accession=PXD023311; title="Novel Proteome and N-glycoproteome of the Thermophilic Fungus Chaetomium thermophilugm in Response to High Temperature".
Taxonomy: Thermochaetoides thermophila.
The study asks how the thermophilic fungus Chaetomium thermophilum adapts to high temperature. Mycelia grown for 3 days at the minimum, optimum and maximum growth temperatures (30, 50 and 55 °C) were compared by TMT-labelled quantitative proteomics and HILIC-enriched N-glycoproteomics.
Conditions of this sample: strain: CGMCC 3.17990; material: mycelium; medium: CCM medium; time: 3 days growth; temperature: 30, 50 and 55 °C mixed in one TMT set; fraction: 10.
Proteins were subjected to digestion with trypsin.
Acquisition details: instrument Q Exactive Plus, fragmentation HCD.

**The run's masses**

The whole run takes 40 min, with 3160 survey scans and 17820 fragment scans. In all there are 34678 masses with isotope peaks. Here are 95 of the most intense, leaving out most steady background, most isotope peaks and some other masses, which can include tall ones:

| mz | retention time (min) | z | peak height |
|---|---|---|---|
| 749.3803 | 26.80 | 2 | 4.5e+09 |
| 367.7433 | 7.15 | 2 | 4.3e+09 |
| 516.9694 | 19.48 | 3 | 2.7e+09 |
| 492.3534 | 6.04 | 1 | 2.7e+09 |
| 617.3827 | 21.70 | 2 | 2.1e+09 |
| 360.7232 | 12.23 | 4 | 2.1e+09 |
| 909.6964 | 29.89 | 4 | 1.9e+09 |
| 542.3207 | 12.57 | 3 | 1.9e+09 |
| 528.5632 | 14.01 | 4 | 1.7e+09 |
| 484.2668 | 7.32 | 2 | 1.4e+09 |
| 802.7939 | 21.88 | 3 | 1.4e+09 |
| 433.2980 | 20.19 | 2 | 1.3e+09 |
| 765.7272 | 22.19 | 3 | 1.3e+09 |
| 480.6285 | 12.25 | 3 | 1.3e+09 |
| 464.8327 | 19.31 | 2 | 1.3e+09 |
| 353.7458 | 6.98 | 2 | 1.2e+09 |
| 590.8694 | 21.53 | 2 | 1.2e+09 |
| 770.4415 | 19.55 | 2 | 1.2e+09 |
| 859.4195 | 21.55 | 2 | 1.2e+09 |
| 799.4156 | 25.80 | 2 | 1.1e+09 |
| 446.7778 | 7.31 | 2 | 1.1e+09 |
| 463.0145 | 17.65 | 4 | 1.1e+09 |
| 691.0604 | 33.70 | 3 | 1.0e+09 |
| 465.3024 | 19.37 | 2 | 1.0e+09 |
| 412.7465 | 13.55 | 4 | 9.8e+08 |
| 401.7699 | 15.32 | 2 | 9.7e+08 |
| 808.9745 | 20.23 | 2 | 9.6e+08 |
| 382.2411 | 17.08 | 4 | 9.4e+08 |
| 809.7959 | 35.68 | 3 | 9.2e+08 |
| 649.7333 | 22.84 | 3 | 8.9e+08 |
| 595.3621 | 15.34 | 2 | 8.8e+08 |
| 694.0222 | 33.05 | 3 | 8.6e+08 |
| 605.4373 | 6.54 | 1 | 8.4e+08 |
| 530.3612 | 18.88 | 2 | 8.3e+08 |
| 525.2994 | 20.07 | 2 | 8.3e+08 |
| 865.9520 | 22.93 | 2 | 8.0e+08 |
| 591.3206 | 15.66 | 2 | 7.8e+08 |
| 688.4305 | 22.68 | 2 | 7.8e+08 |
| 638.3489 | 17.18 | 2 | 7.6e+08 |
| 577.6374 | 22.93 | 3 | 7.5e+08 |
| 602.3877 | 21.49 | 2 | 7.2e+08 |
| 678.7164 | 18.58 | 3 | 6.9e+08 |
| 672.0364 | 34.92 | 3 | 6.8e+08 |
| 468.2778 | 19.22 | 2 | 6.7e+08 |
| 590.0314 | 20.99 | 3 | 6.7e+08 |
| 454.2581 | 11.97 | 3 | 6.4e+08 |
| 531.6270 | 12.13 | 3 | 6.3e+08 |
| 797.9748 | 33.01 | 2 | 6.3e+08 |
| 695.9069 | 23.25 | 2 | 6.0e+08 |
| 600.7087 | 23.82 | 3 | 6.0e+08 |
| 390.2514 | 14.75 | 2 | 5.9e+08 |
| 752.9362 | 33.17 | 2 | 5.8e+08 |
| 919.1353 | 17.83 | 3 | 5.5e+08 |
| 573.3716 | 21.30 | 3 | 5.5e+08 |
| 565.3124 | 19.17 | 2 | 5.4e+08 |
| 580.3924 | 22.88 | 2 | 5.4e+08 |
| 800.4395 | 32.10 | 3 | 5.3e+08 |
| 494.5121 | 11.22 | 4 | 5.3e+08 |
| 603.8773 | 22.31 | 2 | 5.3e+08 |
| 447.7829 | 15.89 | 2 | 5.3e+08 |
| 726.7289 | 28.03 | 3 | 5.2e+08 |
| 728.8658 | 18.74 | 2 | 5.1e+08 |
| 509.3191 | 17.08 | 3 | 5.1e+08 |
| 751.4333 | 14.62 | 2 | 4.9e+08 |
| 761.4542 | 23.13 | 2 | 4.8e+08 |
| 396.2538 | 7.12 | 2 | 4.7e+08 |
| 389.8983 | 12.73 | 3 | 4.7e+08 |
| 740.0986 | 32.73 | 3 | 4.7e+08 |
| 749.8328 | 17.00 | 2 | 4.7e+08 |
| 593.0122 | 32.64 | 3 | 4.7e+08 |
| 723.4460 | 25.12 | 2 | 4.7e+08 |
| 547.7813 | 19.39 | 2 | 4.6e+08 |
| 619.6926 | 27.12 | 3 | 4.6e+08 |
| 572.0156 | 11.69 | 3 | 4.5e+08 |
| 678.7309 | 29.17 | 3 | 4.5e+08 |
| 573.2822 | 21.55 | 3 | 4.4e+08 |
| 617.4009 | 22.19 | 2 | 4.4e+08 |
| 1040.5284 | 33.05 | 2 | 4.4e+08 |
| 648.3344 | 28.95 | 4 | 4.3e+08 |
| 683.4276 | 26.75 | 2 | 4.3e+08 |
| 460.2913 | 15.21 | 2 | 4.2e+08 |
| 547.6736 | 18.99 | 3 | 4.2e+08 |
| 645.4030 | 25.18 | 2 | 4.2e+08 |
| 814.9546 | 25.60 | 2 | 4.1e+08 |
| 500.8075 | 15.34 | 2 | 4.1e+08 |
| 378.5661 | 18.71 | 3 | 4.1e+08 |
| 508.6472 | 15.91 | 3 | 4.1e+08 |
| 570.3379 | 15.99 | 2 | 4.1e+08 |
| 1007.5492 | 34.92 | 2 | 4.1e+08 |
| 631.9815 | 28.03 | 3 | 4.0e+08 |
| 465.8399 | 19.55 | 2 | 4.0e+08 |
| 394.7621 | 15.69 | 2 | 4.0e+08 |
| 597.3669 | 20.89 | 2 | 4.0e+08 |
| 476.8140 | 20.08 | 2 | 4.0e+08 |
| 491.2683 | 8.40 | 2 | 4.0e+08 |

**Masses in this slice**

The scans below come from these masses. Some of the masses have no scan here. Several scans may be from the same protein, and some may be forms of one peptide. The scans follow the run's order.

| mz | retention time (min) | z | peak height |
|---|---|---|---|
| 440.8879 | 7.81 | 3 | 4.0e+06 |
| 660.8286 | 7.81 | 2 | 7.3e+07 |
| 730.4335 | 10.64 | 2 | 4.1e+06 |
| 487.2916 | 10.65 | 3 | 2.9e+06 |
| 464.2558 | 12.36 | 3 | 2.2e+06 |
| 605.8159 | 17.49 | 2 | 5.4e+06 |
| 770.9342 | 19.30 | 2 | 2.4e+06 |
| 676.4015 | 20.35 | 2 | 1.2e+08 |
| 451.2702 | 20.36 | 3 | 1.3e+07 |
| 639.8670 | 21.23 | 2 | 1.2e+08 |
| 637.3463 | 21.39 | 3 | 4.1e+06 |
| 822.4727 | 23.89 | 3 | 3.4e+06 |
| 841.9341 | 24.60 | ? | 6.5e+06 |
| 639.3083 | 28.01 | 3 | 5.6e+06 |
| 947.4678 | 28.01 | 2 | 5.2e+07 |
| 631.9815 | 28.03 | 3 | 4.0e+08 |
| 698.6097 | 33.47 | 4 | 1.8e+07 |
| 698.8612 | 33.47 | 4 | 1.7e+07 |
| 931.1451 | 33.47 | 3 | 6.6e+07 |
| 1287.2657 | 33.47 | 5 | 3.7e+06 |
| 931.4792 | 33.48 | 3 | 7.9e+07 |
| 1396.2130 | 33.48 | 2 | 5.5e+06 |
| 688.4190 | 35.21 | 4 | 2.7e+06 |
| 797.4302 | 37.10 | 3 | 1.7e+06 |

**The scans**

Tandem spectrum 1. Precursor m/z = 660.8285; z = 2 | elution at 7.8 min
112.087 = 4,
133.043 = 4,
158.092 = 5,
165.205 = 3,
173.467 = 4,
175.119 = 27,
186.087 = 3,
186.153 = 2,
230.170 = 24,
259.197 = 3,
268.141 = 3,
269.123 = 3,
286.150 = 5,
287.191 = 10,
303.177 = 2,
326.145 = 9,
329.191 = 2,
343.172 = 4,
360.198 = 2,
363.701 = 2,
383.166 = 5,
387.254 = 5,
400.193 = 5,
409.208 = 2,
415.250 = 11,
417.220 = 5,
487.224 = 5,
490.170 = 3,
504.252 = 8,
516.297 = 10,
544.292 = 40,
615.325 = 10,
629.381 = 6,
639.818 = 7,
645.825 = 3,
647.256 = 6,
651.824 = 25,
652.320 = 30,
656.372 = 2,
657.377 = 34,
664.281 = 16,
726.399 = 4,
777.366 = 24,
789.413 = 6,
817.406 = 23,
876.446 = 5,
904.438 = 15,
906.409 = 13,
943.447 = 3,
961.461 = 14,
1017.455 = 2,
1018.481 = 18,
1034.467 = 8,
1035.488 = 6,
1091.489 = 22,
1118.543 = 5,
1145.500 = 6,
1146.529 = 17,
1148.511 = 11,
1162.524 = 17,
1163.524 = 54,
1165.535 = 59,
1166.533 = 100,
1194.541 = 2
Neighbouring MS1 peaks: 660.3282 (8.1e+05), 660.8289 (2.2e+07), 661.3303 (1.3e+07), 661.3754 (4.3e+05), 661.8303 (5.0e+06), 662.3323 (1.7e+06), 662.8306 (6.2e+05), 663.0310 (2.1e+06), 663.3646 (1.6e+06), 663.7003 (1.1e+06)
Peptide: (+229.16)-GQEIC(+57.02)SGGQR (0.99)
Fragment matches: [(175.119, "y1+"), (303.177, "y2+"), (360.198, "y3+"), (417.220, "y4+"), (504.252, "y5+"), (664.281, "y6+"), (777.366, "y7+"), (906.409, "y8+"), (1034.467, "y9+"), (287.191, "b1+"), (415.250, "b2+"), (544.292, "b3+"), (657.377, "b4+"), (817.406, "b5+"), (904.438, "b6+"), (961.461, "b7+"), (1018.481, "b8+"), (1146.529, "b9+"), (158.092, "y1-NH3+"), (286.150, "y2-NH3+"), (343.172, "y3-NH3+"), (400.193, "y4-NH3+"), (487.224, "y5-NH3+"), (647.256, "y6-NH3+"), (943.447, "b7-H2O+"), (259.197, "a1+"), (387.254, "a2+"), (516.297, "a3+"), (629.381, "a4+"), (789.413, "a5+"), (876.446, "a6+"), (1118.543, "a9+"), (651.824, "p-H2O++"), (652.320, "p-NH3++"), (186.087, "internal GQ"), (112.087, "R-NH3 immonium"), (133.043, "C(cam) immonium"), (230.170, "tag ion")]

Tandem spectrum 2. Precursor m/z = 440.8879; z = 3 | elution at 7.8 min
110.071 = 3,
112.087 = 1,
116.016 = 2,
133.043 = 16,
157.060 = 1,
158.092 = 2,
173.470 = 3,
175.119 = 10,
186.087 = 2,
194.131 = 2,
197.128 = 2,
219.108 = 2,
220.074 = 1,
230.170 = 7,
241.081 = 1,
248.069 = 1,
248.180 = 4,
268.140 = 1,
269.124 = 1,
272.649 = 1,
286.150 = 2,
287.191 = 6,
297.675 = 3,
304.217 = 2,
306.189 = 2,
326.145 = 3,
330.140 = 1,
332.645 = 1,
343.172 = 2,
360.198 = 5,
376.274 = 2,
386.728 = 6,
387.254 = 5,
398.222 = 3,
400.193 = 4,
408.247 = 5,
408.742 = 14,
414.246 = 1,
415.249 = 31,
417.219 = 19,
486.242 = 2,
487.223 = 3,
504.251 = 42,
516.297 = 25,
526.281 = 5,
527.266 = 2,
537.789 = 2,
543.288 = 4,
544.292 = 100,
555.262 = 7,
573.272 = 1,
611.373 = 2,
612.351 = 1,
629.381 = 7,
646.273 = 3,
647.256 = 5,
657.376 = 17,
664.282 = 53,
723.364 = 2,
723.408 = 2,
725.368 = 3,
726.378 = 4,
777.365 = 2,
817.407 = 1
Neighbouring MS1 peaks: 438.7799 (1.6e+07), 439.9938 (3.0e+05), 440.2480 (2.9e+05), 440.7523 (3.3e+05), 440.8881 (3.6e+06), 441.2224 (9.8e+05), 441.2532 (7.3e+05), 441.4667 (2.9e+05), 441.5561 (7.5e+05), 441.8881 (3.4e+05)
Same neutral mass as scan 1, in a different charge state and at about the same time. Shared peaks include that scan's b4+, b5+, y1+, y3+, y4+, y5+, y6+ and y7+.
Peptide: (+229.16)-GQEIC(+57.02)SGGQR (0.99)
Fragment matches: [(175.119, "y1+"), (360.198, "y3+"), (417.219, "y4+"), (504.251, "y5+"), (664.282, "y6+"), (332.645, "y6++"), (777.365, "y7+"), (287.191, "b1+"), (415.249, "b2+"), (544.292, "b3+"), (657.376, "b4+"), (817.407, "b5+"), (158.092, "y1-NH3+"), (286.150, "y2-NH3+"), (343.172, "y3-NH3+"), (400.193, "y4-NH3+"), (486.242, "y5-H2O+"), (487.223, "y5-NH3+"), (646.273, "y6-H2O+"), (647.256, "y6-NH3+"), (398.222, "b2-NH3+"), (526.281, "b3-H2O+"), (527.266, "b3-NH3+"), (387.254, "a2+"), (516.297, "a3+"), (629.381, "a4+"), (186.087, "internal GQ"), (220.074, "internal C(+57.02)S-CO"), (248.069, "internal C(+57.02)S"), (330.140, "internal SGGQ"), (112.087, "R-NH3 immonium"), (133.043, "C(cam) immonium"), (230.170, "tag ion")]

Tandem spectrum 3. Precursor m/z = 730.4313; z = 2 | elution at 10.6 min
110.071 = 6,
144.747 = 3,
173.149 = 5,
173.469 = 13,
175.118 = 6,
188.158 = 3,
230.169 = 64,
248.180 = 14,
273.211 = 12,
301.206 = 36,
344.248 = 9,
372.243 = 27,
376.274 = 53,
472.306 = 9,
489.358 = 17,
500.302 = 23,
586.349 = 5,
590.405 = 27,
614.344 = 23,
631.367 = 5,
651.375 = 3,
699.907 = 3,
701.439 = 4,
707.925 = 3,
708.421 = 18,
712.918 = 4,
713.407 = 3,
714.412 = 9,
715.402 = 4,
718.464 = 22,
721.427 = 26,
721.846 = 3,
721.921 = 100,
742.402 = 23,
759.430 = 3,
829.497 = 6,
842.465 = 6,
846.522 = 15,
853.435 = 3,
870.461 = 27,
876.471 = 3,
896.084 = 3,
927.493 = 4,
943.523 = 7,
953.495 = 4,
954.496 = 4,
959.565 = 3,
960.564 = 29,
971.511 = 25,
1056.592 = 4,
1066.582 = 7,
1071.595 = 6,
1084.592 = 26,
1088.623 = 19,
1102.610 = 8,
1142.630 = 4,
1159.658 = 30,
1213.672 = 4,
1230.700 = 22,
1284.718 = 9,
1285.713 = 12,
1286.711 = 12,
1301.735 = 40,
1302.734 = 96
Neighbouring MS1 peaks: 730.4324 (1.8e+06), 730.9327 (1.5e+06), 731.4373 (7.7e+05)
Peptide: (+229.16)-AAQNQQTLK(+229.16) (0.99)
Fragment matches: [(376.274, "y1+"), (489.358, "y2+"), (590.405, "y3+"), (718.464, "y4+"), (846.522, "y5+"), (960.564, "y6+"), (1088.623, "y7+"), (1159.658, "y8+"), (301.206, "b1+"), (372.243, "b2+"), (500.302, "b3+"), (614.344, "b4+"), (742.402, "b5+"), (870.461, "b6+"), (971.511, "b7+"), (1084.592, "b8+"), (701.439, "y4-NH3+"), (829.497, "y5-NH3+"), (1071.595, "y7-NH3+"), (1142.630, "y8-NH3+"), (853.435, "b6-NH3+"), (953.495, "b7-H2O+"), (1066.582, "b8-H2O+"), (273.211, "a1+"), (344.248, "a2+"), (472.306, "a3+"), (586.349, "a4+"), (714.412, "a5+"), (842.465, "a6+"), (1056.592, "a8+"), (721.427, "p-H2O++"), (721.921, "p-NH3++"), (230.169, "tag ion"), (954.496, "b7-H2O+ isotope")]

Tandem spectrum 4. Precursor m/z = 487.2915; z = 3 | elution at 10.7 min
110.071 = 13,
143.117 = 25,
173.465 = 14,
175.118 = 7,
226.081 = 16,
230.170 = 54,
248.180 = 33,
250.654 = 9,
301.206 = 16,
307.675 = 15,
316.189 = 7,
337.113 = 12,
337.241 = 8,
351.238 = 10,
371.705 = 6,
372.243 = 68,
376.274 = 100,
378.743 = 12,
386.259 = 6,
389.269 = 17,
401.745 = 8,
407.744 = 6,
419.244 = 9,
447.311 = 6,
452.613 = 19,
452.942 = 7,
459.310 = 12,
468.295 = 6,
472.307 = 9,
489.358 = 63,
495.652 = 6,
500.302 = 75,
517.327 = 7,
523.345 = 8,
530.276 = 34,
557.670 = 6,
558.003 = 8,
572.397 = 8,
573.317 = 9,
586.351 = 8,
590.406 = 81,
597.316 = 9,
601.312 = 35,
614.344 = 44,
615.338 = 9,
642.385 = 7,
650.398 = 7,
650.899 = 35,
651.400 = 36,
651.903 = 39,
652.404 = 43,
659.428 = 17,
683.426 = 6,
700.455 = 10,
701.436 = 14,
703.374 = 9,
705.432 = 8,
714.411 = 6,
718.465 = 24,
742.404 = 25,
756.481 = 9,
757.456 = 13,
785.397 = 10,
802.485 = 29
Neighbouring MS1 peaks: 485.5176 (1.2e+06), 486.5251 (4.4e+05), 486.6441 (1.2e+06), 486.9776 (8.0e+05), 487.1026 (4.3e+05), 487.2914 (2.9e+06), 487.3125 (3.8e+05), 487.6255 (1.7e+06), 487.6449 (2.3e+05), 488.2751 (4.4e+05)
Same neutral mass as scan 3, in a different charge state and at about the same time. The peaks in common include that scan's b2+, b3+, b4+, b5+, y1+, y2+, y3+ and y4+.
Peptide: (+229.16)-AAQNQQTLK(+229.16) (0.99)
Fragment matches: [(376.274, "y1+"), (489.358, "y2+"), (590.406, "y3+"), (718.465, "y4+"), (301.206, "b1+"), (372.243, "b2+"), (500.302, "b3+"), (614.344, "b4+"), (742.404, "b5+"), (572.397, "y3-H2O+"), (700.455, "y4-H2O+"), (701.436, "y4-NH3+"), (597.316, "b4-NH3+"), (472.307, "a3+"), (586.351, "a4+"), (714.411, "a5+"), (230.170, "tag ion")]

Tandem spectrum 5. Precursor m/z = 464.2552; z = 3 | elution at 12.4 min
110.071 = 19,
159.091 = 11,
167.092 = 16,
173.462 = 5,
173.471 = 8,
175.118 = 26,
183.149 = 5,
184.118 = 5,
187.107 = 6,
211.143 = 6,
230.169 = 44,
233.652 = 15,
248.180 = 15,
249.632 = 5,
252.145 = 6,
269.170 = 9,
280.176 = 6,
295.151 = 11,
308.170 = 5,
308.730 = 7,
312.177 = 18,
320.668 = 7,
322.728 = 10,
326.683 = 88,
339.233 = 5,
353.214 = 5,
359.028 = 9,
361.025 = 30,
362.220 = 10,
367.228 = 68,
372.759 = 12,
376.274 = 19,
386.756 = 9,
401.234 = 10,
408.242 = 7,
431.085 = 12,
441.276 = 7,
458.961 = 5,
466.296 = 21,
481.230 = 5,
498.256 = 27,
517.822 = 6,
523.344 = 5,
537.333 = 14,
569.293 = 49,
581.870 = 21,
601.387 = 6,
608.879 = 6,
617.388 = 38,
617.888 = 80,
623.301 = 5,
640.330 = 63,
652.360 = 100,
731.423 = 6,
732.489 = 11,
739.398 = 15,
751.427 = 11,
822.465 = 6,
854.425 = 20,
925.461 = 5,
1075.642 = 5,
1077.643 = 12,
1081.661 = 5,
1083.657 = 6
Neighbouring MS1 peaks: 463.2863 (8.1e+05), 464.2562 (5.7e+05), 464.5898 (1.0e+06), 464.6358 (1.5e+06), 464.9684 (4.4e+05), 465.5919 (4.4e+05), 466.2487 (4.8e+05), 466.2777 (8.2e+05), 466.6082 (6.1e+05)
Peptide: (+229.16)-HVADVAAWHR (0.99)
Fragment matches: [(175.118, "y1+"), (312.177, "y2+"), (498.256, "y3+"), (249.632, "y3++"), (569.293, "y4+"), (640.330, "y5+"), (320.668, "y5++"), (739.398, "y6+"), (854.425, "y7+"), (925.461, "y8+"), (367.228, "b1+"), (184.118, "b1++"), (466.296, "b2+"), (233.652, "b2++"), (537.333, "b3+"), (269.170, "b3++"), (652.360, "b4+"), (326.683, "b4++"), (751.427, "b5+"), (822.465, "b6+"), (295.151, "y2-NH3+"), (481.230, "y3-NH3+"), (623.301, "y5-NH3+"), (339.233, "a1+"), (110.071, "H immonium"), (159.091, "W immonium"), (230.169, "tag ion")]

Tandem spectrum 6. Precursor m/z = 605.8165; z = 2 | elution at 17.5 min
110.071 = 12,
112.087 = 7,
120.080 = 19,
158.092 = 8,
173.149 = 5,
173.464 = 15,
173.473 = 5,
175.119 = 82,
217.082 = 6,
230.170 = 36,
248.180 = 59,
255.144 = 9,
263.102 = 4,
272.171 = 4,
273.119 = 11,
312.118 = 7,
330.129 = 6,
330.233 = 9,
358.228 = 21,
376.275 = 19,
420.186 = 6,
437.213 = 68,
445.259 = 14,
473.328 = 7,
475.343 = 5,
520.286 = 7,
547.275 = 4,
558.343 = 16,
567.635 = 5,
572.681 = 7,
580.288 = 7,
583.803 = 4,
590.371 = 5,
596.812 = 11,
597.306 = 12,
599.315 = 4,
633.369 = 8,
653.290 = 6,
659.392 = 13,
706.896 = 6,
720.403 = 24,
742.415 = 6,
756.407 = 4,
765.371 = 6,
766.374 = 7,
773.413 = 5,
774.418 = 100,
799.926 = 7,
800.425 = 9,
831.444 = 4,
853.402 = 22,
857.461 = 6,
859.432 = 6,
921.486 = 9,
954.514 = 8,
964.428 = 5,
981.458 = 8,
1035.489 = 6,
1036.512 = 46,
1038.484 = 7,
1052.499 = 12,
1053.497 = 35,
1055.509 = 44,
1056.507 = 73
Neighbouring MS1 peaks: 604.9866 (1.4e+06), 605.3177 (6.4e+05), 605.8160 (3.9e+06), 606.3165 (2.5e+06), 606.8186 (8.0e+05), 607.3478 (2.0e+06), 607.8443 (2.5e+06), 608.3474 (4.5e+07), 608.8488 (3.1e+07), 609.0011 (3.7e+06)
Peptide: (+229.16)-QSLTDFDR (0.99)
Fragment matches: [(175.119, "y1+"), (437.213, "y3+"), (653.290, "y5+"), (766.374, "y6+"), (853.402, "y7+"), (358.228, "b1+"), (445.259, "b2+"), (558.343, "b3+"), (659.392, "b4+"), (774.418, "b5+"), (921.486, "b6+"), (1036.512, "b7+"), (158.092, "y1-NH3+"), (273.119, "y2-NH3+"), (420.186, "y3-NH3+"), (756.407, "b5-H2O+"), (330.233, "a1+"), (596.812, "p-H2O++"), (597.306, "p-NH3++"), (217.082, "internal TD"), (263.102, "internal DF"), (112.087, "R-NH3 immonium"), (120.080, "F immonium"), (230.170, "tag ion")]

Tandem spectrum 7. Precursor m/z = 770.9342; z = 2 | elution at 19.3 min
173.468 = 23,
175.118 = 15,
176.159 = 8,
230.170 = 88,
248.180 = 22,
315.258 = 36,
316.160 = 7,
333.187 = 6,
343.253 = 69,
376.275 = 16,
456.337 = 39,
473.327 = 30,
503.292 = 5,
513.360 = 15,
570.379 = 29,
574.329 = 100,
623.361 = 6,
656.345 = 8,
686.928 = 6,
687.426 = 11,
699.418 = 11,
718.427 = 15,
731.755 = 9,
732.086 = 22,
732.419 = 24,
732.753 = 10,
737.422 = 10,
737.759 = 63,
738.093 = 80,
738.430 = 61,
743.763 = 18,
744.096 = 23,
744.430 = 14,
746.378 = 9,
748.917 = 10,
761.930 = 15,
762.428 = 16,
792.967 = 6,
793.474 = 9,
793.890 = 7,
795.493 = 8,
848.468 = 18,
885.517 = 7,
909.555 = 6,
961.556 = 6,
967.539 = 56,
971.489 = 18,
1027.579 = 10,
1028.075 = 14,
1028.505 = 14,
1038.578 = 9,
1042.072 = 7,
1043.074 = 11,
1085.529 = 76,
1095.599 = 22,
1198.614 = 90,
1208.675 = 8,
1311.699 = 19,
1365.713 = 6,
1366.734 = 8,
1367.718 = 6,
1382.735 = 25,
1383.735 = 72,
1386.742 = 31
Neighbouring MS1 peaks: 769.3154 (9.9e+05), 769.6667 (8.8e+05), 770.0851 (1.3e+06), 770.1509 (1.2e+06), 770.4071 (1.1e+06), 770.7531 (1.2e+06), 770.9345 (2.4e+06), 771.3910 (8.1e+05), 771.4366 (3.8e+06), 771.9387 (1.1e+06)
Peptide: (+229.16)-IIGGPQGDAGLTGR (0.99)
Fragment matches: [(175.118, "y1+"), (333.187, "y3+"), (503.292, "y5+"), (574.329, "y6+"), (746.378, "y8+"), (971.489, "y10+"), (1028.505, "y11+"), (1085.529, "y12+"), (1198.614, "y13+"), (343.253, "b1+"), (456.337, "b2+"), (513.360, "b3+"), (570.379, "b4+"), (795.493, "b6+"), (967.539, "b8+"), (1038.578, "b9+"), (1095.599, "b10+"), (1208.675, "b11+"), (316.160, "y3-NH3+"), (315.258, "a1+"), (761.930, "p-H2O++"), (230.170, "tag ion"), (762.428, "p-H2O++ isotope")]

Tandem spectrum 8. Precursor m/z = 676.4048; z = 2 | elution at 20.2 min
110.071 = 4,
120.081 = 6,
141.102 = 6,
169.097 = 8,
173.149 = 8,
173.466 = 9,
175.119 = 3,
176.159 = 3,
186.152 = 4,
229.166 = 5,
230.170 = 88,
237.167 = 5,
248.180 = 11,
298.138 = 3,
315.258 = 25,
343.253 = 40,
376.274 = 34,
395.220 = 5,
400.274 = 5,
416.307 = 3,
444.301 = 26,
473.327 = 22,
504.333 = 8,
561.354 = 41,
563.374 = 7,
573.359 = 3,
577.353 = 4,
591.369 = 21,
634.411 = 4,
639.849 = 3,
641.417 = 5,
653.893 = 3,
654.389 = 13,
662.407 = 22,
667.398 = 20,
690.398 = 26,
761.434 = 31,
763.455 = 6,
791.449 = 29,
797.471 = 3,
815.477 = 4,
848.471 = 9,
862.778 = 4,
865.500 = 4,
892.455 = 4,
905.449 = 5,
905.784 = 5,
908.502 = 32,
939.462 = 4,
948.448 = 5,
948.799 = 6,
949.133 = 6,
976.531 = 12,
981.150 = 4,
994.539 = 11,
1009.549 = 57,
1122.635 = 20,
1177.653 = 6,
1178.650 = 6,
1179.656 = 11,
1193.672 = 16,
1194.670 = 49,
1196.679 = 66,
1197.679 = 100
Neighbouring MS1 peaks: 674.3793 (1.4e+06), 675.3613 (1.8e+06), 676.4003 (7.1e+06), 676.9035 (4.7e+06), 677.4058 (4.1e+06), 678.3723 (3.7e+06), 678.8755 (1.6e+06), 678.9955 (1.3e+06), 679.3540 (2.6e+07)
Peptide: (+229.16)-LTFAEGQK(+229.16) (0.99)
Fragment matches: [(376.274, "y1+"), (504.333, "y2+"), (561.354, "y3+"), (690.398, "y4+"), (761.434, "y5+"), (908.502, "y6+"), (1009.549, "y7+"), (343.253, "b1+"), (444.301, "b2+"), (591.369, "b3+"), (662.407, "b4+"), (791.449, "b5+"), (848.471, "b6+"), (976.531, "b7+"), (573.359, "b3-H2O+"), (315.258, "a1+"), (416.307, "a2+"), (563.374, "a3+"), (634.411, "a4+"), (763.455, "a5+"), (667.398, "p-H2O++"), (120.081, "F immonium"), (230.170, "tag ion")]

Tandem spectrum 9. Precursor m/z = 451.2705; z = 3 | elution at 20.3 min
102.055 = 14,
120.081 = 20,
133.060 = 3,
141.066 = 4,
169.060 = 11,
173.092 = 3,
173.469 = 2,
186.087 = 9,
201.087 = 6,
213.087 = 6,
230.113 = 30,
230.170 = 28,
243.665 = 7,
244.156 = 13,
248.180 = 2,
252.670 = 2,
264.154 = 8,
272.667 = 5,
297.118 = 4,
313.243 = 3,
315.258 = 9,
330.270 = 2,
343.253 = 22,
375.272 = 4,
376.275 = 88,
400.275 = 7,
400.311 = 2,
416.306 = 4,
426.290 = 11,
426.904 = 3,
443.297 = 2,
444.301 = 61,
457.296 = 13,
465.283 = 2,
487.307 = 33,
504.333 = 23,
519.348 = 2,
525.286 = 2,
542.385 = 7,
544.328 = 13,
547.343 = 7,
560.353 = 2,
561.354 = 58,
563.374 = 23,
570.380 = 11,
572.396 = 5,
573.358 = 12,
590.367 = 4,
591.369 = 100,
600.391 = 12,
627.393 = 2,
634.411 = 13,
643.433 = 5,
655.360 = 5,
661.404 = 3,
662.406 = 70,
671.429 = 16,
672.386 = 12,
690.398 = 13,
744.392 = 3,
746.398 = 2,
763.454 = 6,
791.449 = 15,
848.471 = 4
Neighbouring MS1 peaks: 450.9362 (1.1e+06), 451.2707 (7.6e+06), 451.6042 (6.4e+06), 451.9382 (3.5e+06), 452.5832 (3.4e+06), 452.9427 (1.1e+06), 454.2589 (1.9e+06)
The same neutral mass as scan 8, in a different charge state and at about the same time. The peaks in common include scan 8's b3+, b4+, b5+, b6+, y1+, y2+, y3+ and y4+.
Peptide: (+229.16)-LTFAEGQK(+229.16) (0.99)
Fragment matches: [(376.275, "y1+"), (504.333, "y2+"), (252.670, "y2++"), (561.354, "y3+"), (690.398, "y4+"), (343.253, "b1+"), (444.301, "b2+"), (591.369, "b3+"), (662.406, "b4+"), (791.449, "b5+"), (848.471, "b6+"), (487.307, "y2-NH3+"), (244.156, "y2-NH3++"), (544.328, "y3-NH3+"), (272.667, "y3-NH3++"), (672.386, "y4-H2O+"), (426.290, "b2-H2O+"), (573.358, "b3-H2O+"), (315.258, "a1+"), (416.306, "a2+"), (563.374, "a3+"), (634.411, "a4+"), (763.454, "a5+"), (173.092, "internal AE-CO"), (186.087, "internal GQ"), (201.087, "internal AE"), (102.055, "E immonium"), (120.081, "F immonium"), (230.170, "tag ion")]

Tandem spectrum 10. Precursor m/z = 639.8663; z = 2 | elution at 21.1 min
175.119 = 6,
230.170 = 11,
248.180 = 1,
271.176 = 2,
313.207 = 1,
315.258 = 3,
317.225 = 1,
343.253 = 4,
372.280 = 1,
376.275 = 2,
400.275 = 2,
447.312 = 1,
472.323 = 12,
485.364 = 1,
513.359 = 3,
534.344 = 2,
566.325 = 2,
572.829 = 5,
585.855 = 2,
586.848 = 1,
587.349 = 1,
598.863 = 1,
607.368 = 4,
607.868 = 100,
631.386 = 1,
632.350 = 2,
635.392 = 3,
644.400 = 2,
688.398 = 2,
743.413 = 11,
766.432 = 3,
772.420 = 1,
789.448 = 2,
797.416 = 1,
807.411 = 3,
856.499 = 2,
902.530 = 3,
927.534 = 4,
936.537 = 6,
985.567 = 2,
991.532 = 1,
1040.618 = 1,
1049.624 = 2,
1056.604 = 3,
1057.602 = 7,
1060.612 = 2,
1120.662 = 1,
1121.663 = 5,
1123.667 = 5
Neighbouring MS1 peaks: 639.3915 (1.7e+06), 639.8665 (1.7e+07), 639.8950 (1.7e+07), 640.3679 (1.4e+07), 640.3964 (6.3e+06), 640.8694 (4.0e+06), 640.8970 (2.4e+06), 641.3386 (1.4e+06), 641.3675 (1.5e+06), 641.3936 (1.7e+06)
Peptide: (+229.16)-M(+15.99)LTTDLALR (0.90)
Fragment matches: [(175.119, "y1+"), (472.323, "y4+"), (587.349, "y5+"), (688.398, "y6+"), (789.448, "y7+"), (902.530, "y8+"), (807.411, "b5+"), (991.532, "b7+"), (271.176, "y2-NH3+"), (772.420, "y7-NH3+"), (743.413, "b5-CH4SO+"), (856.499, "b6-CH4SO+"), (927.534, "b7-CH4SO+"), (1040.618, "b8-CH4SO+"), (607.868, "p-CH4SO++"), (230.170, "tag ion")]
Probably mixed in: (+229.16)-IGIMTSAK(+229.16) (2+), giving y1+ 376.275, b2+ 400.275, y2+ 447.312, b3+ 513.359, y3+ 534.344, y4+ 635.392, b4+ 644.400, y5+ 766.432, y7+ 936.537

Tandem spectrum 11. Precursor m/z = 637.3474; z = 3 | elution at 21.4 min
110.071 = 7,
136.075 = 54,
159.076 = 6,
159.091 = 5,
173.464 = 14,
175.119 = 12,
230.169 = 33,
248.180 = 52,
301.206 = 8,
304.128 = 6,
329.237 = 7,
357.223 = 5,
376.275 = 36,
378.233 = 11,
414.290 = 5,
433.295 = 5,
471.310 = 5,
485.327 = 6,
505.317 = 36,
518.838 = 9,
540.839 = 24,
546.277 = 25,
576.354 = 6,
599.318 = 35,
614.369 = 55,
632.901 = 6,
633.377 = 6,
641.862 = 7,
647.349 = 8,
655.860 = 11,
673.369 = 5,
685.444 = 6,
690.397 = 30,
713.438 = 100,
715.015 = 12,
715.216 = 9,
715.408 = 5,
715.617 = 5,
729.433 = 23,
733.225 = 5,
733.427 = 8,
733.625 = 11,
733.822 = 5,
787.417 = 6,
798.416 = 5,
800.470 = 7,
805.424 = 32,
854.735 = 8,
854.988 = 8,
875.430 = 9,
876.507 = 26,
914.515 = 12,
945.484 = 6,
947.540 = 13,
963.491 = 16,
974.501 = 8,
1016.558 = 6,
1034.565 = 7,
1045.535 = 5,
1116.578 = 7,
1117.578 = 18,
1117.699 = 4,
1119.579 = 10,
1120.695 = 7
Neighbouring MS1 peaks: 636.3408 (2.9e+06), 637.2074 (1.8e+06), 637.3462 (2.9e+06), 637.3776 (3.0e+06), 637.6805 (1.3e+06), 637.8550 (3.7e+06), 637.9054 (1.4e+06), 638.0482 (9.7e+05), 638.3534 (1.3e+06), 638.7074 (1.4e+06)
Peptide: (+229.16)-AIAEVYASADGQEK(+229.16) (0.99)
Fragment matches: [(376.275, "y1+"), (505.317, "y2+"), (633.377, "y3+"), (690.397, "y4+"), (805.424, "y5+"), (963.491, "y7+"), (301.206, "b1+"), (414.290, "b2+"), (485.327, "b3+"), (614.369, "b4+"), (713.438, "b5+"), (876.507, "b6+"), (947.540, "b7+"), (1034.565, "b8+"), (673.369, "y4-NH3+"), (787.417, "y5-H2O+"), (945.484, "y7-H2O+"), (1016.558, "b8-H2O+"), (685.444, "a5+"), (159.076, "internal AS"), (136.075, "Y immonium"), (230.169, "tag ion")]

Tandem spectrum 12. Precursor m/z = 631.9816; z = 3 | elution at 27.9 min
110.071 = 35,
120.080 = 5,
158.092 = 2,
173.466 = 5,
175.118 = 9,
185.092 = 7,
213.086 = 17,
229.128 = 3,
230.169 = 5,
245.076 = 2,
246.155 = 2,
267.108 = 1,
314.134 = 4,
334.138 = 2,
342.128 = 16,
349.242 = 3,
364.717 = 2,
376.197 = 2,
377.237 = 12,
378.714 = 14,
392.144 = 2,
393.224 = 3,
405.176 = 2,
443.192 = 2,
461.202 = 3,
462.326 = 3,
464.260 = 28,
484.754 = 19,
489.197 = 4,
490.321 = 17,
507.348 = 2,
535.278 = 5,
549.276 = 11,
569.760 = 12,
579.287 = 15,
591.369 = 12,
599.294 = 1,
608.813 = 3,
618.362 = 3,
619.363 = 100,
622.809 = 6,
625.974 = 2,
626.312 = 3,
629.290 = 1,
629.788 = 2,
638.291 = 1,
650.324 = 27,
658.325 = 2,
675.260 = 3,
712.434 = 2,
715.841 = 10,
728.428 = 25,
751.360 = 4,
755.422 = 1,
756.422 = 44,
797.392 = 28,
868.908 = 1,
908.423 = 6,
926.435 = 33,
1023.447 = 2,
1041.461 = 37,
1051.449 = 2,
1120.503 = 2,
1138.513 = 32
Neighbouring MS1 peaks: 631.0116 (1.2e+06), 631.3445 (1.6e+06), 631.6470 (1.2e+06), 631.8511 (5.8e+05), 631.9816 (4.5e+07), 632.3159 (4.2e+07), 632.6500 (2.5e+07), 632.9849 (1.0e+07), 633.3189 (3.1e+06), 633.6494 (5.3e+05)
Peptide: (+229.16)-FLEHPDEFADAFAR (0.99)
Fragment matches: [(175.118, "y1+"), (246.155, "y2+"), (393.224, "y3+"), (464.260, "y4+"), (579.287, "y5+"), (650.324, "y6+"), (797.392, "y7+"), (926.435, "y8+"), (1041.461, "y9+"), (1138.513, "y10+"), (569.760, "y10++"), (638.291, "y11++"), (377.237, "b1+"), (490.321, "b2+"), (619.363, "b3+"), (756.422, "b4+"), (378.714, "b4++"), (484.754, "b6++"), (549.276, "b7++"), (622.809, "b8++"), (658.325, "b9++"), (715.841, "b10++"), (751.360, "b11++"), (158.092, "y1-NH3+"), (229.128, "y2-NH3+"), (376.197, "y3-NH3+"), (908.423, "y8-H2O+"), (1023.447, "y9-H2O+"), (1120.503, "y10-H2O+"), (629.290, "y11-H2O++"), (349.242, "a1+"), (462.326, "a2+"), (591.369, "a3+"), (728.428, "a4+"), (625.974, "p-H2O+++"), (185.092, "internal PD-CO"), (213.086, "internal PD"), (245.076, "internal DE"), (267.108, "internal EH"), (334.138, "internal FAD"), (342.128, "internal PDE"), (392.144, "internal DEF"), (405.176, "internal FADA"), (489.197, "internal PDEF"), (675.260, "internal PDEFAD"), (110.071, "H immonium"), (120.080, "F immonium"), (230.169, "tag ion"), (626.312, "p-H2O+++ isotope"), (629.788, "y11-H2O++ isotope")]

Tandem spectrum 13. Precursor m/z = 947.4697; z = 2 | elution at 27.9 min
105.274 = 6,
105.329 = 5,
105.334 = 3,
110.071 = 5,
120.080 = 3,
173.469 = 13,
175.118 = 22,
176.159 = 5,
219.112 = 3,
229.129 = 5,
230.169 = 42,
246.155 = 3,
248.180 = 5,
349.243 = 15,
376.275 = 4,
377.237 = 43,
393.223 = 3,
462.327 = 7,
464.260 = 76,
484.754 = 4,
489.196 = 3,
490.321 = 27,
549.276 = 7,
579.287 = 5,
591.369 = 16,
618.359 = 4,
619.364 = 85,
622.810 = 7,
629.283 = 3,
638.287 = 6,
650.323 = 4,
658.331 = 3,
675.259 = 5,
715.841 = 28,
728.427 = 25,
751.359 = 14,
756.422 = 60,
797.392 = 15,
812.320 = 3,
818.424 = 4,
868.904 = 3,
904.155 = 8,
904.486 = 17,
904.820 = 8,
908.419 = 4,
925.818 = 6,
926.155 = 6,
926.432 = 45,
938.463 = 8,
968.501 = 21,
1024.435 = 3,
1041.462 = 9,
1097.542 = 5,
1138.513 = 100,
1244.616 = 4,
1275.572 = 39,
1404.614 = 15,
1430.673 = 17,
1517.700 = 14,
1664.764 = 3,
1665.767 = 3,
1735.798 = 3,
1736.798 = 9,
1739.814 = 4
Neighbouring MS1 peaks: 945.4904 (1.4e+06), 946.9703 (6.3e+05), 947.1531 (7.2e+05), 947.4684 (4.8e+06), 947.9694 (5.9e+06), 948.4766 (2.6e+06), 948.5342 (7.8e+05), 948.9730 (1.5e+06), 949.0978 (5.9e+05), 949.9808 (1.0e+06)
Same neutral mass as scan 12, in a different charge state and at about the same time. The peaks in common include that scan's y4+, y5+, y6+, y7+, y8+, y9+, y10+ and y11++.
Peptide: (+229.16)-FLEHPDEFADAFAR (0.99)
Fragment matches: [(175.118, "y1+"), (246.155, "y2+"), (393.223, "y3+"), (464.260, "y4+"), (579.287, "y5+"), (650.323, "y6+"), (797.392, "y7+"), (926.432, "y8+"), (1041.462, "y9+"), (1138.513, "y10+"), (1275.572, "y11+"), (638.287, "y11++"), (1404.614, "y12+"), (1517.700, "y13+"), (377.237, "b1+"), (490.321, "b2+"), (619.364, "b3+"), (756.422, "b4+"), (968.501, "b6+"), (1097.542, "b7+"), (549.276, "b7++"), (1244.616, "b8+"), (622.810, "b8++"), (658.331, "b9++"), (1430.673, "b10+"), (715.841, "b10++"), (751.359, "b11++"), (229.129, "y2-NH3+"), (908.419, "y8-H2O+"), (1024.435, "y9-NH3+"), (629.283, "y11-H2O++"), (349.243, "a1+"), (462.327, "a2+"), (591.369, "a3+"), (728.427, "a4+"), (938.463, "p-H2O++"), (219.112, "internal FA"), (489.196, "internal PDEF"), (675.259, "internal PDEFAD"), (110.071, "H immonium"), (120.080, "F immonium"), (230.169, "tag ion")]

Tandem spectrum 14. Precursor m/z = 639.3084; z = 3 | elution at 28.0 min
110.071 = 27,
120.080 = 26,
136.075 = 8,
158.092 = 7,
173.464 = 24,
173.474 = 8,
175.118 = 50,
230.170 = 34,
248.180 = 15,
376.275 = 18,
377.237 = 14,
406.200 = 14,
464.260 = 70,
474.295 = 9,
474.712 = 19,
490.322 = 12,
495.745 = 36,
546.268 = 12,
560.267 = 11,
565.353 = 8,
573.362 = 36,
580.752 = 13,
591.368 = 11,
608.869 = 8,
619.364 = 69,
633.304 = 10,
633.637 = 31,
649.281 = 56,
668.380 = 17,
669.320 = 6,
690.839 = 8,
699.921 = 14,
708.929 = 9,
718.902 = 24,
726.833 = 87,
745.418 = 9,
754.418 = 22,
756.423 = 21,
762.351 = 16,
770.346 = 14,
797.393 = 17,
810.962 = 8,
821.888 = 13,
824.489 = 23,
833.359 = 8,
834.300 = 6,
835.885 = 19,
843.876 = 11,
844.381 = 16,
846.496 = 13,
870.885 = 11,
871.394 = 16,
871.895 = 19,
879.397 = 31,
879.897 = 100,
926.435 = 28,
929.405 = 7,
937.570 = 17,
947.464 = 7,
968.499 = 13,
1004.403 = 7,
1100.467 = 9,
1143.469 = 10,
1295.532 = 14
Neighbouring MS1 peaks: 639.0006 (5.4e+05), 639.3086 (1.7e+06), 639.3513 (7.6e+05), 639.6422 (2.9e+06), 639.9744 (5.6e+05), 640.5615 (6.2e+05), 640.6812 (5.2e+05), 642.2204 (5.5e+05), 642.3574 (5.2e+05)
Against scan 13, the neutral mass is about 21.98 Da heavier. Recurring here: that scan's b1+, b2+, b3+, b4+, b6+, y1+, y4+ and y7+. Shifted by that mass, divided by the ion's charge: that scan's b7++ to 560.267, b9++ to 669.320, b10++ to 726.833, b11++ to 762.351, y11++ to 649.281.
Peptide: (+229.16)-FLEHPDEFADAFAR with a sodium ion in place of a proton (+21.982 Da); the site is not settled (0.90)
Fragment matches: [(175.118, "y1+"), (464.260, "y4+"), (797.393, "y7+"), (474.712, "y8++"), (580.752, "y10++"), (649.281, "y11++"), (770.346, "y13++"), (377.237, "b1+"), (490.322, "b2+"), (619.364, "b3+"), (756.423, "b4+"), (968.499, "b6+"), (560.267, "b7++"), (669.320, "b9++"), (726.833, "b10++"), (762.351, "b11++"), (835.885, "b12++"), (158.092, "y1-NH3+"), (1143.469, "y10-NH3+"), (591.368, "a3+"), (633.304, "p-H2O+++"), (633.637, "p-NH3+++"), (110.071, "H immonium"), (120.080, "F immonium"), (230.170, "tag ion")]

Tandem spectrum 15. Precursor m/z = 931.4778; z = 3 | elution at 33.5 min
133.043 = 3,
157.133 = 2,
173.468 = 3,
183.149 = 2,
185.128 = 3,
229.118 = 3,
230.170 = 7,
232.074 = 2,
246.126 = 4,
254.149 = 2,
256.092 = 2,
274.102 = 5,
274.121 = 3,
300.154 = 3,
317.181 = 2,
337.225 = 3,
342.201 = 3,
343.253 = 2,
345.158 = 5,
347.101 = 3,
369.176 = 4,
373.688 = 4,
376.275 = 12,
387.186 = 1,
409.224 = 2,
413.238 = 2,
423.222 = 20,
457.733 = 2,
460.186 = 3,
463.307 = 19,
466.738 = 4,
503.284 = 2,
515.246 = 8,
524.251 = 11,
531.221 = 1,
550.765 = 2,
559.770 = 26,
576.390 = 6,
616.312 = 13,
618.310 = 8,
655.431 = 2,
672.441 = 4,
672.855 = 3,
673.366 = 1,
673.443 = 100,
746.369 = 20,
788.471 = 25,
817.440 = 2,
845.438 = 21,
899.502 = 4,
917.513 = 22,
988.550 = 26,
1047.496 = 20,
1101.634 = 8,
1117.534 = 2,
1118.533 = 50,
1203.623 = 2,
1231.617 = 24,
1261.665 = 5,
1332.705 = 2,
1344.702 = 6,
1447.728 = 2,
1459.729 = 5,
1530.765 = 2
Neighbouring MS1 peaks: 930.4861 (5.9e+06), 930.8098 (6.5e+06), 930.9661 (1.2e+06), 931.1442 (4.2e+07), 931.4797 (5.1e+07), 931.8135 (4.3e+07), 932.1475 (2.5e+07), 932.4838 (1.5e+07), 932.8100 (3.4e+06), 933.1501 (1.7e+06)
Peptide: (+229.16)-IC(+57.02)DQVSDAILDAC(+57.02)LAEDPLSK(+229.16) selected as M+1 (0.99)
Fragment matches: [(376.275, "y1+"), (463.307, "y2+"), (576.390, "y3+"), (673.443, "y4+"), (337.225, "y4++"), (788.471, "y5+"), (917.513, "y6+"), (988.550, "y7+"), (1101.634, "y8+"), (1261.665, "y9+"), (1332.705, "y10+"), (1447.728, "y11+"), (343.253, "b1+"), (503.284, "b2+"), (618.310, "b3+"), (746.369, "b4+"), (845.438, "b5+"), (1047.496, "b7+"), (1118.533, "b8+"), (1231.617, "b9+"), (1344.702, "b10+"), (1459.729, "b11+"), (1530.765, "b12+"), (655.431, "y4-H2O+"), (899.502, "y6-H2O+"), (817.440, "a5+"), (1203.623, "a9+"), (157.133, "internal AI-CO"), (185.128, "internal AI"), (229.118, "internal LD"), (232.074, "internal AC(+57.02)"), (246.126, "internal C(+57.02)L-CO"), (256.092, "internal SDA-H2O"), (274.102, "internal SDA"), (274.121, "internal C(+57.02)L"), (300.154, "internal DAI"), (342.201, "internal ILD"), (345.158, "internal AC(+57.02)L"), (347.101, "internal DAC(+57.02)"), (387.186, "internal SDAI"), (413.238, "internal DAIL"), (460.186, "internal LDAC(+57.02)"), (133.043, "C(cam) immonium"), (230.170, "tag ion")]

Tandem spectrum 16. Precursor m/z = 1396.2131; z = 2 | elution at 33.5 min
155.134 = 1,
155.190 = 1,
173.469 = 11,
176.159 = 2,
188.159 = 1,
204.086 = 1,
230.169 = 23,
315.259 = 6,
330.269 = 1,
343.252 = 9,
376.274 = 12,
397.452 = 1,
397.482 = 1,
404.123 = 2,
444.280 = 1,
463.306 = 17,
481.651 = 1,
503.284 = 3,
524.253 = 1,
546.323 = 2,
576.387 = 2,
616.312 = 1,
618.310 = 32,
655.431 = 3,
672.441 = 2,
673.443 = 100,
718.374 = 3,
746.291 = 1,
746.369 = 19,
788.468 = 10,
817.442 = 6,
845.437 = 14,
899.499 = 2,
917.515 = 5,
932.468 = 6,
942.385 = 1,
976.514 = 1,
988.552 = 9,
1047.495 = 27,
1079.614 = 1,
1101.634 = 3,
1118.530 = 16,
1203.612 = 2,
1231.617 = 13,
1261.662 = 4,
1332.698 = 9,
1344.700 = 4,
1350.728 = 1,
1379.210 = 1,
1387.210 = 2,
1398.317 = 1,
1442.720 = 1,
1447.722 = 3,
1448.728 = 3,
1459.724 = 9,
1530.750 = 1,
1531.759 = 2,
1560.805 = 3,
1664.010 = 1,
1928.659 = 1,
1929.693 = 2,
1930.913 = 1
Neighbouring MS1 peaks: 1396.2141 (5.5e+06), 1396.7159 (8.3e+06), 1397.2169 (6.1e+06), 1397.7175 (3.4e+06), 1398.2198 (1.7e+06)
Peptide: (+229.16)-IC(+57.02)DQVSDAILDAC(+57.02)LAEDPLSK(+229.16) (0.99)
Fragment matches: [(376.274, "y1+"), (463.306, "y2+"), (576.387, "y3+"), (673.443, "y4+"), (788.468, "y5+"), (917.515, "y6+"), (988.552, "y7+"), (1101.634, "y8+"), (1261.662, "y9+"), (1332.698, "y10+"), (1447.722, "y11+"), (1560.805, "y12+"), (343.252, "b1+"), (503.284, "b2+"), (618.310, "b3+"), (746.369, "b4+"), (845.437, "b5+"), (932.468, "b6+"), (1047.495, "b7+"), (1118.530, "b8+"), (1231.617, "b9+"), (1344.700, "b10+"), (1459.724, "b11+"), (1530.750, "b12+"), (655.431, "y4-H2O+"), (899.499, "y6-H2O+"), (315.259, "a1+"), (718.374, "a4+"), (817.442, "a5+"), (1387.210, "p-H2O++"), (404.123, "internal C(+57.02)DQ"), (230.169, "tag ion"), (1448.728, "y11+ isotope"), (1531.759, "b12+ isotope")]

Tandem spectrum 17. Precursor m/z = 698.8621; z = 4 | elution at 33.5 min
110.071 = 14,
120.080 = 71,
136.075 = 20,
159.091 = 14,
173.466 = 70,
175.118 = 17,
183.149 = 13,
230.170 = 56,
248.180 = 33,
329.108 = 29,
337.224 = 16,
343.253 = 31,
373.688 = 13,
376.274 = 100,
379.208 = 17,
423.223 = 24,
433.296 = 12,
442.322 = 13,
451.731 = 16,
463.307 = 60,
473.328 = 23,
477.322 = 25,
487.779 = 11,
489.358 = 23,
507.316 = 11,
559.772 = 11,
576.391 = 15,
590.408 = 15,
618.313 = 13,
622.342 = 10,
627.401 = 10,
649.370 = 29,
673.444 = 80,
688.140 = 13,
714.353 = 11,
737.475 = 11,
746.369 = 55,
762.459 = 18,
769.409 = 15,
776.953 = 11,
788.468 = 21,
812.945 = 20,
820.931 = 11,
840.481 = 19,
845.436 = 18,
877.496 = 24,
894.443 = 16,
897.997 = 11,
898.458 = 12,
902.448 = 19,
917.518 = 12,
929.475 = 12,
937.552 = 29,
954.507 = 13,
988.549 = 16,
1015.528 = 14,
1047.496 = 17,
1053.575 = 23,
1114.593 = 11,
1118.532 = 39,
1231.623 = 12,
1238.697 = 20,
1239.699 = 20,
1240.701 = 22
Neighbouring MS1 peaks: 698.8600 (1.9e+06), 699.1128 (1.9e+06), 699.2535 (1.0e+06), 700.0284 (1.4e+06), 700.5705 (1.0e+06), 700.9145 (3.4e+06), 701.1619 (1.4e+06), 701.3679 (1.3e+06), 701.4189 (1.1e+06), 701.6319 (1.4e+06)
Peptide: (+229.16)-IC(+57.02)DQVSDAILDAC(+57.02)LAEDPLSK(+229.16) selected as M+1 (0.99)
Fragment matches: [(376.274, "y1+"), (463.307, "y2+"), (576.391, "y3+"), (673.444, "y4+"), (337.224, "y4++"), (788.468, "y5+"), (917.518, "y6+"), (988.549, "y7+"), (343.253, "b1+"), (618.313, "b3+"), (746.369, "b4+"), (845.436, "b5+"), (1047.496, "b7+"), (1118.532, "b8+"), (1231.623, "b9+"), (230.170, "tag ion")]

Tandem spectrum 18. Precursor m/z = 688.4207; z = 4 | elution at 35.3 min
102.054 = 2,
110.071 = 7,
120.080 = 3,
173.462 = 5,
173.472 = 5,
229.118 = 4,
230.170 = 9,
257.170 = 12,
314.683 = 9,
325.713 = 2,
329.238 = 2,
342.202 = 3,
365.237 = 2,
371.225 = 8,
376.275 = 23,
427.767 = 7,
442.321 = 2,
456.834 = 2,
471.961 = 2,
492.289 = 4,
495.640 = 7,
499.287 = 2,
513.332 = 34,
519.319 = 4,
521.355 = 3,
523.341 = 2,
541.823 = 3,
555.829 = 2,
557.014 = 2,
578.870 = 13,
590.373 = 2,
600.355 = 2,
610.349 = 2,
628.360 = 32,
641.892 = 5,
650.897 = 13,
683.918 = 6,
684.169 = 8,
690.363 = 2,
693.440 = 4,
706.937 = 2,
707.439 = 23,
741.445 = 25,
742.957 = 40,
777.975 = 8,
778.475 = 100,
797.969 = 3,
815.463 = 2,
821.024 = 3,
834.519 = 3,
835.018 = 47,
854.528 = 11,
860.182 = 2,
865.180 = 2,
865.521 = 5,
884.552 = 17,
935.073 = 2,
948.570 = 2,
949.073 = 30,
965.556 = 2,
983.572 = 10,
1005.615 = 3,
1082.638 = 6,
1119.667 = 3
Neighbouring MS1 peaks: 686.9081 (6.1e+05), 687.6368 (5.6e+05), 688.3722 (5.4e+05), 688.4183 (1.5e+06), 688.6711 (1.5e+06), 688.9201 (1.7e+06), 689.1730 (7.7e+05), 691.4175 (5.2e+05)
Peptide: (+229.16)-VLK(+229.16)LEN(+0.98)GSLAAIVEIIDHK(+229.16) (0.99)
Fragment matches: [(376.275, "y1+"), (513.332, "y2+"), (257.170, "y2++"), (628.360, "y3+"), (314.683, "y3++"), (741.445, "y4+"), (371.225, "y4++"), (854.528, "y5+"), (427.767, "y5++"), (983.572, "y6+"), (492.289, "y6++"), (1082.638, "y7+"), (541.823, "y7++"), (797.969, "y13++"), (329.238, "b1+"), (442.321, "b2+"), (456.834, "b4++"), (521.355, "b5++"), (578.870, "b6++"), (650.897, "b8++"), (707.439, "b9++"), (742.957, "b10++"), (778.475, "b11++"), (835.018, "b12++"), (884.552, "b13++"), (949.073, "b14++"), (1005.615, "b15++"), (1119.667, "b17++"), (610.349, "y3-H2O+"), (965.556, "y6-H2O+"), (641.892, "b8-H2O++"), (683.918, "p-H2O++++"), (684.169, "p-NH3++++"), (229.118, "internal VE"), (342.202, "internal IVE"), (102.054, "E immonium"), (110.071, "H immonium"), (230.170, "tag ion")]

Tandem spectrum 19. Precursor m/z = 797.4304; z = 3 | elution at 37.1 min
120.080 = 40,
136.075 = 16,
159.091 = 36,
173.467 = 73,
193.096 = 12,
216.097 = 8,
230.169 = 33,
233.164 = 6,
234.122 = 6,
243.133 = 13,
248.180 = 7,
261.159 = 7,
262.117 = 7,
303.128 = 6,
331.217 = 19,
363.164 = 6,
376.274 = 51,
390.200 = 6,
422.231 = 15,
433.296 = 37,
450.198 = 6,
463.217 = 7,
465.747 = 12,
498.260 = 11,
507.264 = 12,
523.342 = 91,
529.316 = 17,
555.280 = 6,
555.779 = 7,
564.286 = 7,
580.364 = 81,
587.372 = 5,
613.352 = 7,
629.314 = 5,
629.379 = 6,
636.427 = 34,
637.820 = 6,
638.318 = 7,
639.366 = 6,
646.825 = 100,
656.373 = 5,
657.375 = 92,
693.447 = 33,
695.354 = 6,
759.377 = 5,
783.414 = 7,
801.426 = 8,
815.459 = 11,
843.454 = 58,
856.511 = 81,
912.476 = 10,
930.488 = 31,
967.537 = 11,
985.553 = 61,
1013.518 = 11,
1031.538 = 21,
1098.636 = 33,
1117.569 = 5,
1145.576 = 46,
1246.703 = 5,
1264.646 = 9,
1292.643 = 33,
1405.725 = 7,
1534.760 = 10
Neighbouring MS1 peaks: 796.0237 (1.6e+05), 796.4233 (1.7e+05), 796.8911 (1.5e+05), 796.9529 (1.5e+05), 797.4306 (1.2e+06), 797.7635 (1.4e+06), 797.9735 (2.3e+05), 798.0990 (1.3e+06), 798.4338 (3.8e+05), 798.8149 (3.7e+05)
Peptide: no reliable match

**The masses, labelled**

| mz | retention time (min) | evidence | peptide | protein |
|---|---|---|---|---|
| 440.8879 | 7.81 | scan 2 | (+229.16)-GQEIC(+57.02)SGGQR | Probable aspartate--tRNA ligase, cytoplasmic (G0S1S7) |
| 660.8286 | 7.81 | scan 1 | (+229.16)-GQEIC(+57.02)SGGQR | Probable aspartate--tRNA ligase, cytoplasmic (G0S1S7) |
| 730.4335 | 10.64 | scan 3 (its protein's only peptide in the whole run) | (+229.16)-AAQNQQTLK(+229.16) | ARF GTPase activator-like protein (G0S912) (rests on one peptide) |
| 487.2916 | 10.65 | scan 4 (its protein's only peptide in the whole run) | (+229.16)-AAQNQQTLK(+229.16) | ARF GTPase activator-like protein (G0S912) (rests on one peptide) |
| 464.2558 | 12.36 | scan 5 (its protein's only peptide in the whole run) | (+229.16)-HVADVAAWHR | Uncharacterized protein (G0SEC6) (rests on one peptide) |
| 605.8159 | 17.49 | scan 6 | (+229.16)-QSLTDFDR | 60S ribosomal protein L14-like protein (G0S1R0) |
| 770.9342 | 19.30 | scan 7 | (+229.16)-IIGGPQGDAGLTGR | S-adenosylmethionine synthase (G0S098) |
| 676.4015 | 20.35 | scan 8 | (+229.16)-LTFAEGQK(+229.16) | Probable aspartate--tRNA ligase, cytoplasmic (G0S1S7) |
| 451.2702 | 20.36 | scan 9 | (+229.16)-LTFAEGQK(+229.16) | Probable aspartate--tRNA ligase, cytoplasmic (G0S1S7) |
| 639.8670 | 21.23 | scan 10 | (+229.16)-M(+15.99)LTTDLALR | katG |
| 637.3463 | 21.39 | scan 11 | (+229.16)-AIAEVYASADGQEK(+229.16) | katG |
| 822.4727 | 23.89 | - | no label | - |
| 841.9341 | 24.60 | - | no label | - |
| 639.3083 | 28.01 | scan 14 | (+229.16)-FLEHPDEFADAFAR and a sodium ion in place of a proton (+21.982 Da), position not fixed by the fragments | katG |
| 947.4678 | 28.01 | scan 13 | (+229.16)-FLEHPDEFADAFAR | katG |
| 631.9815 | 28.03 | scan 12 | (+229.16)-FLEHPDEFADAFAR | katG |
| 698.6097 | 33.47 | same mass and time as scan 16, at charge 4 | (+229.16)-IC(+57.02)DQVSDAILDAC(+57.02)LAEDPLSK(+229.16) | S-adenosylmethionine synthase (G0S098) |
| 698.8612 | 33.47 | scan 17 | (+229.16)-IC(+57.02)DQVSDAILDAC(+57.02)LAEDPLSK(+229.16) selected as M+1 | S-adenosylmethionine synthase (G0S098) |
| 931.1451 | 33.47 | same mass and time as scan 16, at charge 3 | (+229.16)-IC(+57.02)DQVSDAILDAC(+57.02)LAEDPLSK(+229.16) | S-adenosylmethionine synthase (G0S098) |
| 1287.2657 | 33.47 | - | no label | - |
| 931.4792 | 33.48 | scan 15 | (+229.16)-IC(+57.02)DQVSDAILDAC(+57.02)LAEDPLSK(+229.16) selected as M+1 | S-adenosylmethionine synthase (G0S098) |
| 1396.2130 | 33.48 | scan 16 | (+229.16)-IC(+57.02)DQVSDAILDAC(+57.02)LAEDPLSK(+229.16) | S-adenosylmethionine synthase (G0S098) |
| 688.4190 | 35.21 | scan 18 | (+229.16)-VLK(+229.16)LEN(+0.98)GSLAAIVEIIDHK(+229.16) | 60S ribosomal protein L14-like protein (G0S1R0) |
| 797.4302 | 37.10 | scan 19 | no label | - |

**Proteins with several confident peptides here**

- Scans 1, 2, 8 and 9: 2 peptides of Probable aspartate--tRNA ligase, cytoplasmic (CTHT_0014660, G0S1S7, Chaetomium thermophilum). These scans cover residues 436-443 and 516-525 of its 598 residues.
- Scans 6 and 18: 2 peptides of 60S ribosomal protein L14-like protein (CTHT_0014490, G0S1R0, Chaetomium thermophilum). These scans cover residues 19-37 and 110-117 of its 142 residues.
- Scans 7, 15, 16 and 17: 2 peptides of S-adenosylmethionine synthase (CTHT_0009260, G0S098, Chaetomium thermophilum). These scans cover residues 36-56 and 254-267 of its 399 residues.
- Scans 10, 11, 12, 13 and 14: 3 peptides of Catalase-peroxidase (katG, G0SFS6, Chaetomium thermophilum). These scans cover residues 365-373, 385-398 and 687-700 of its 723 residues.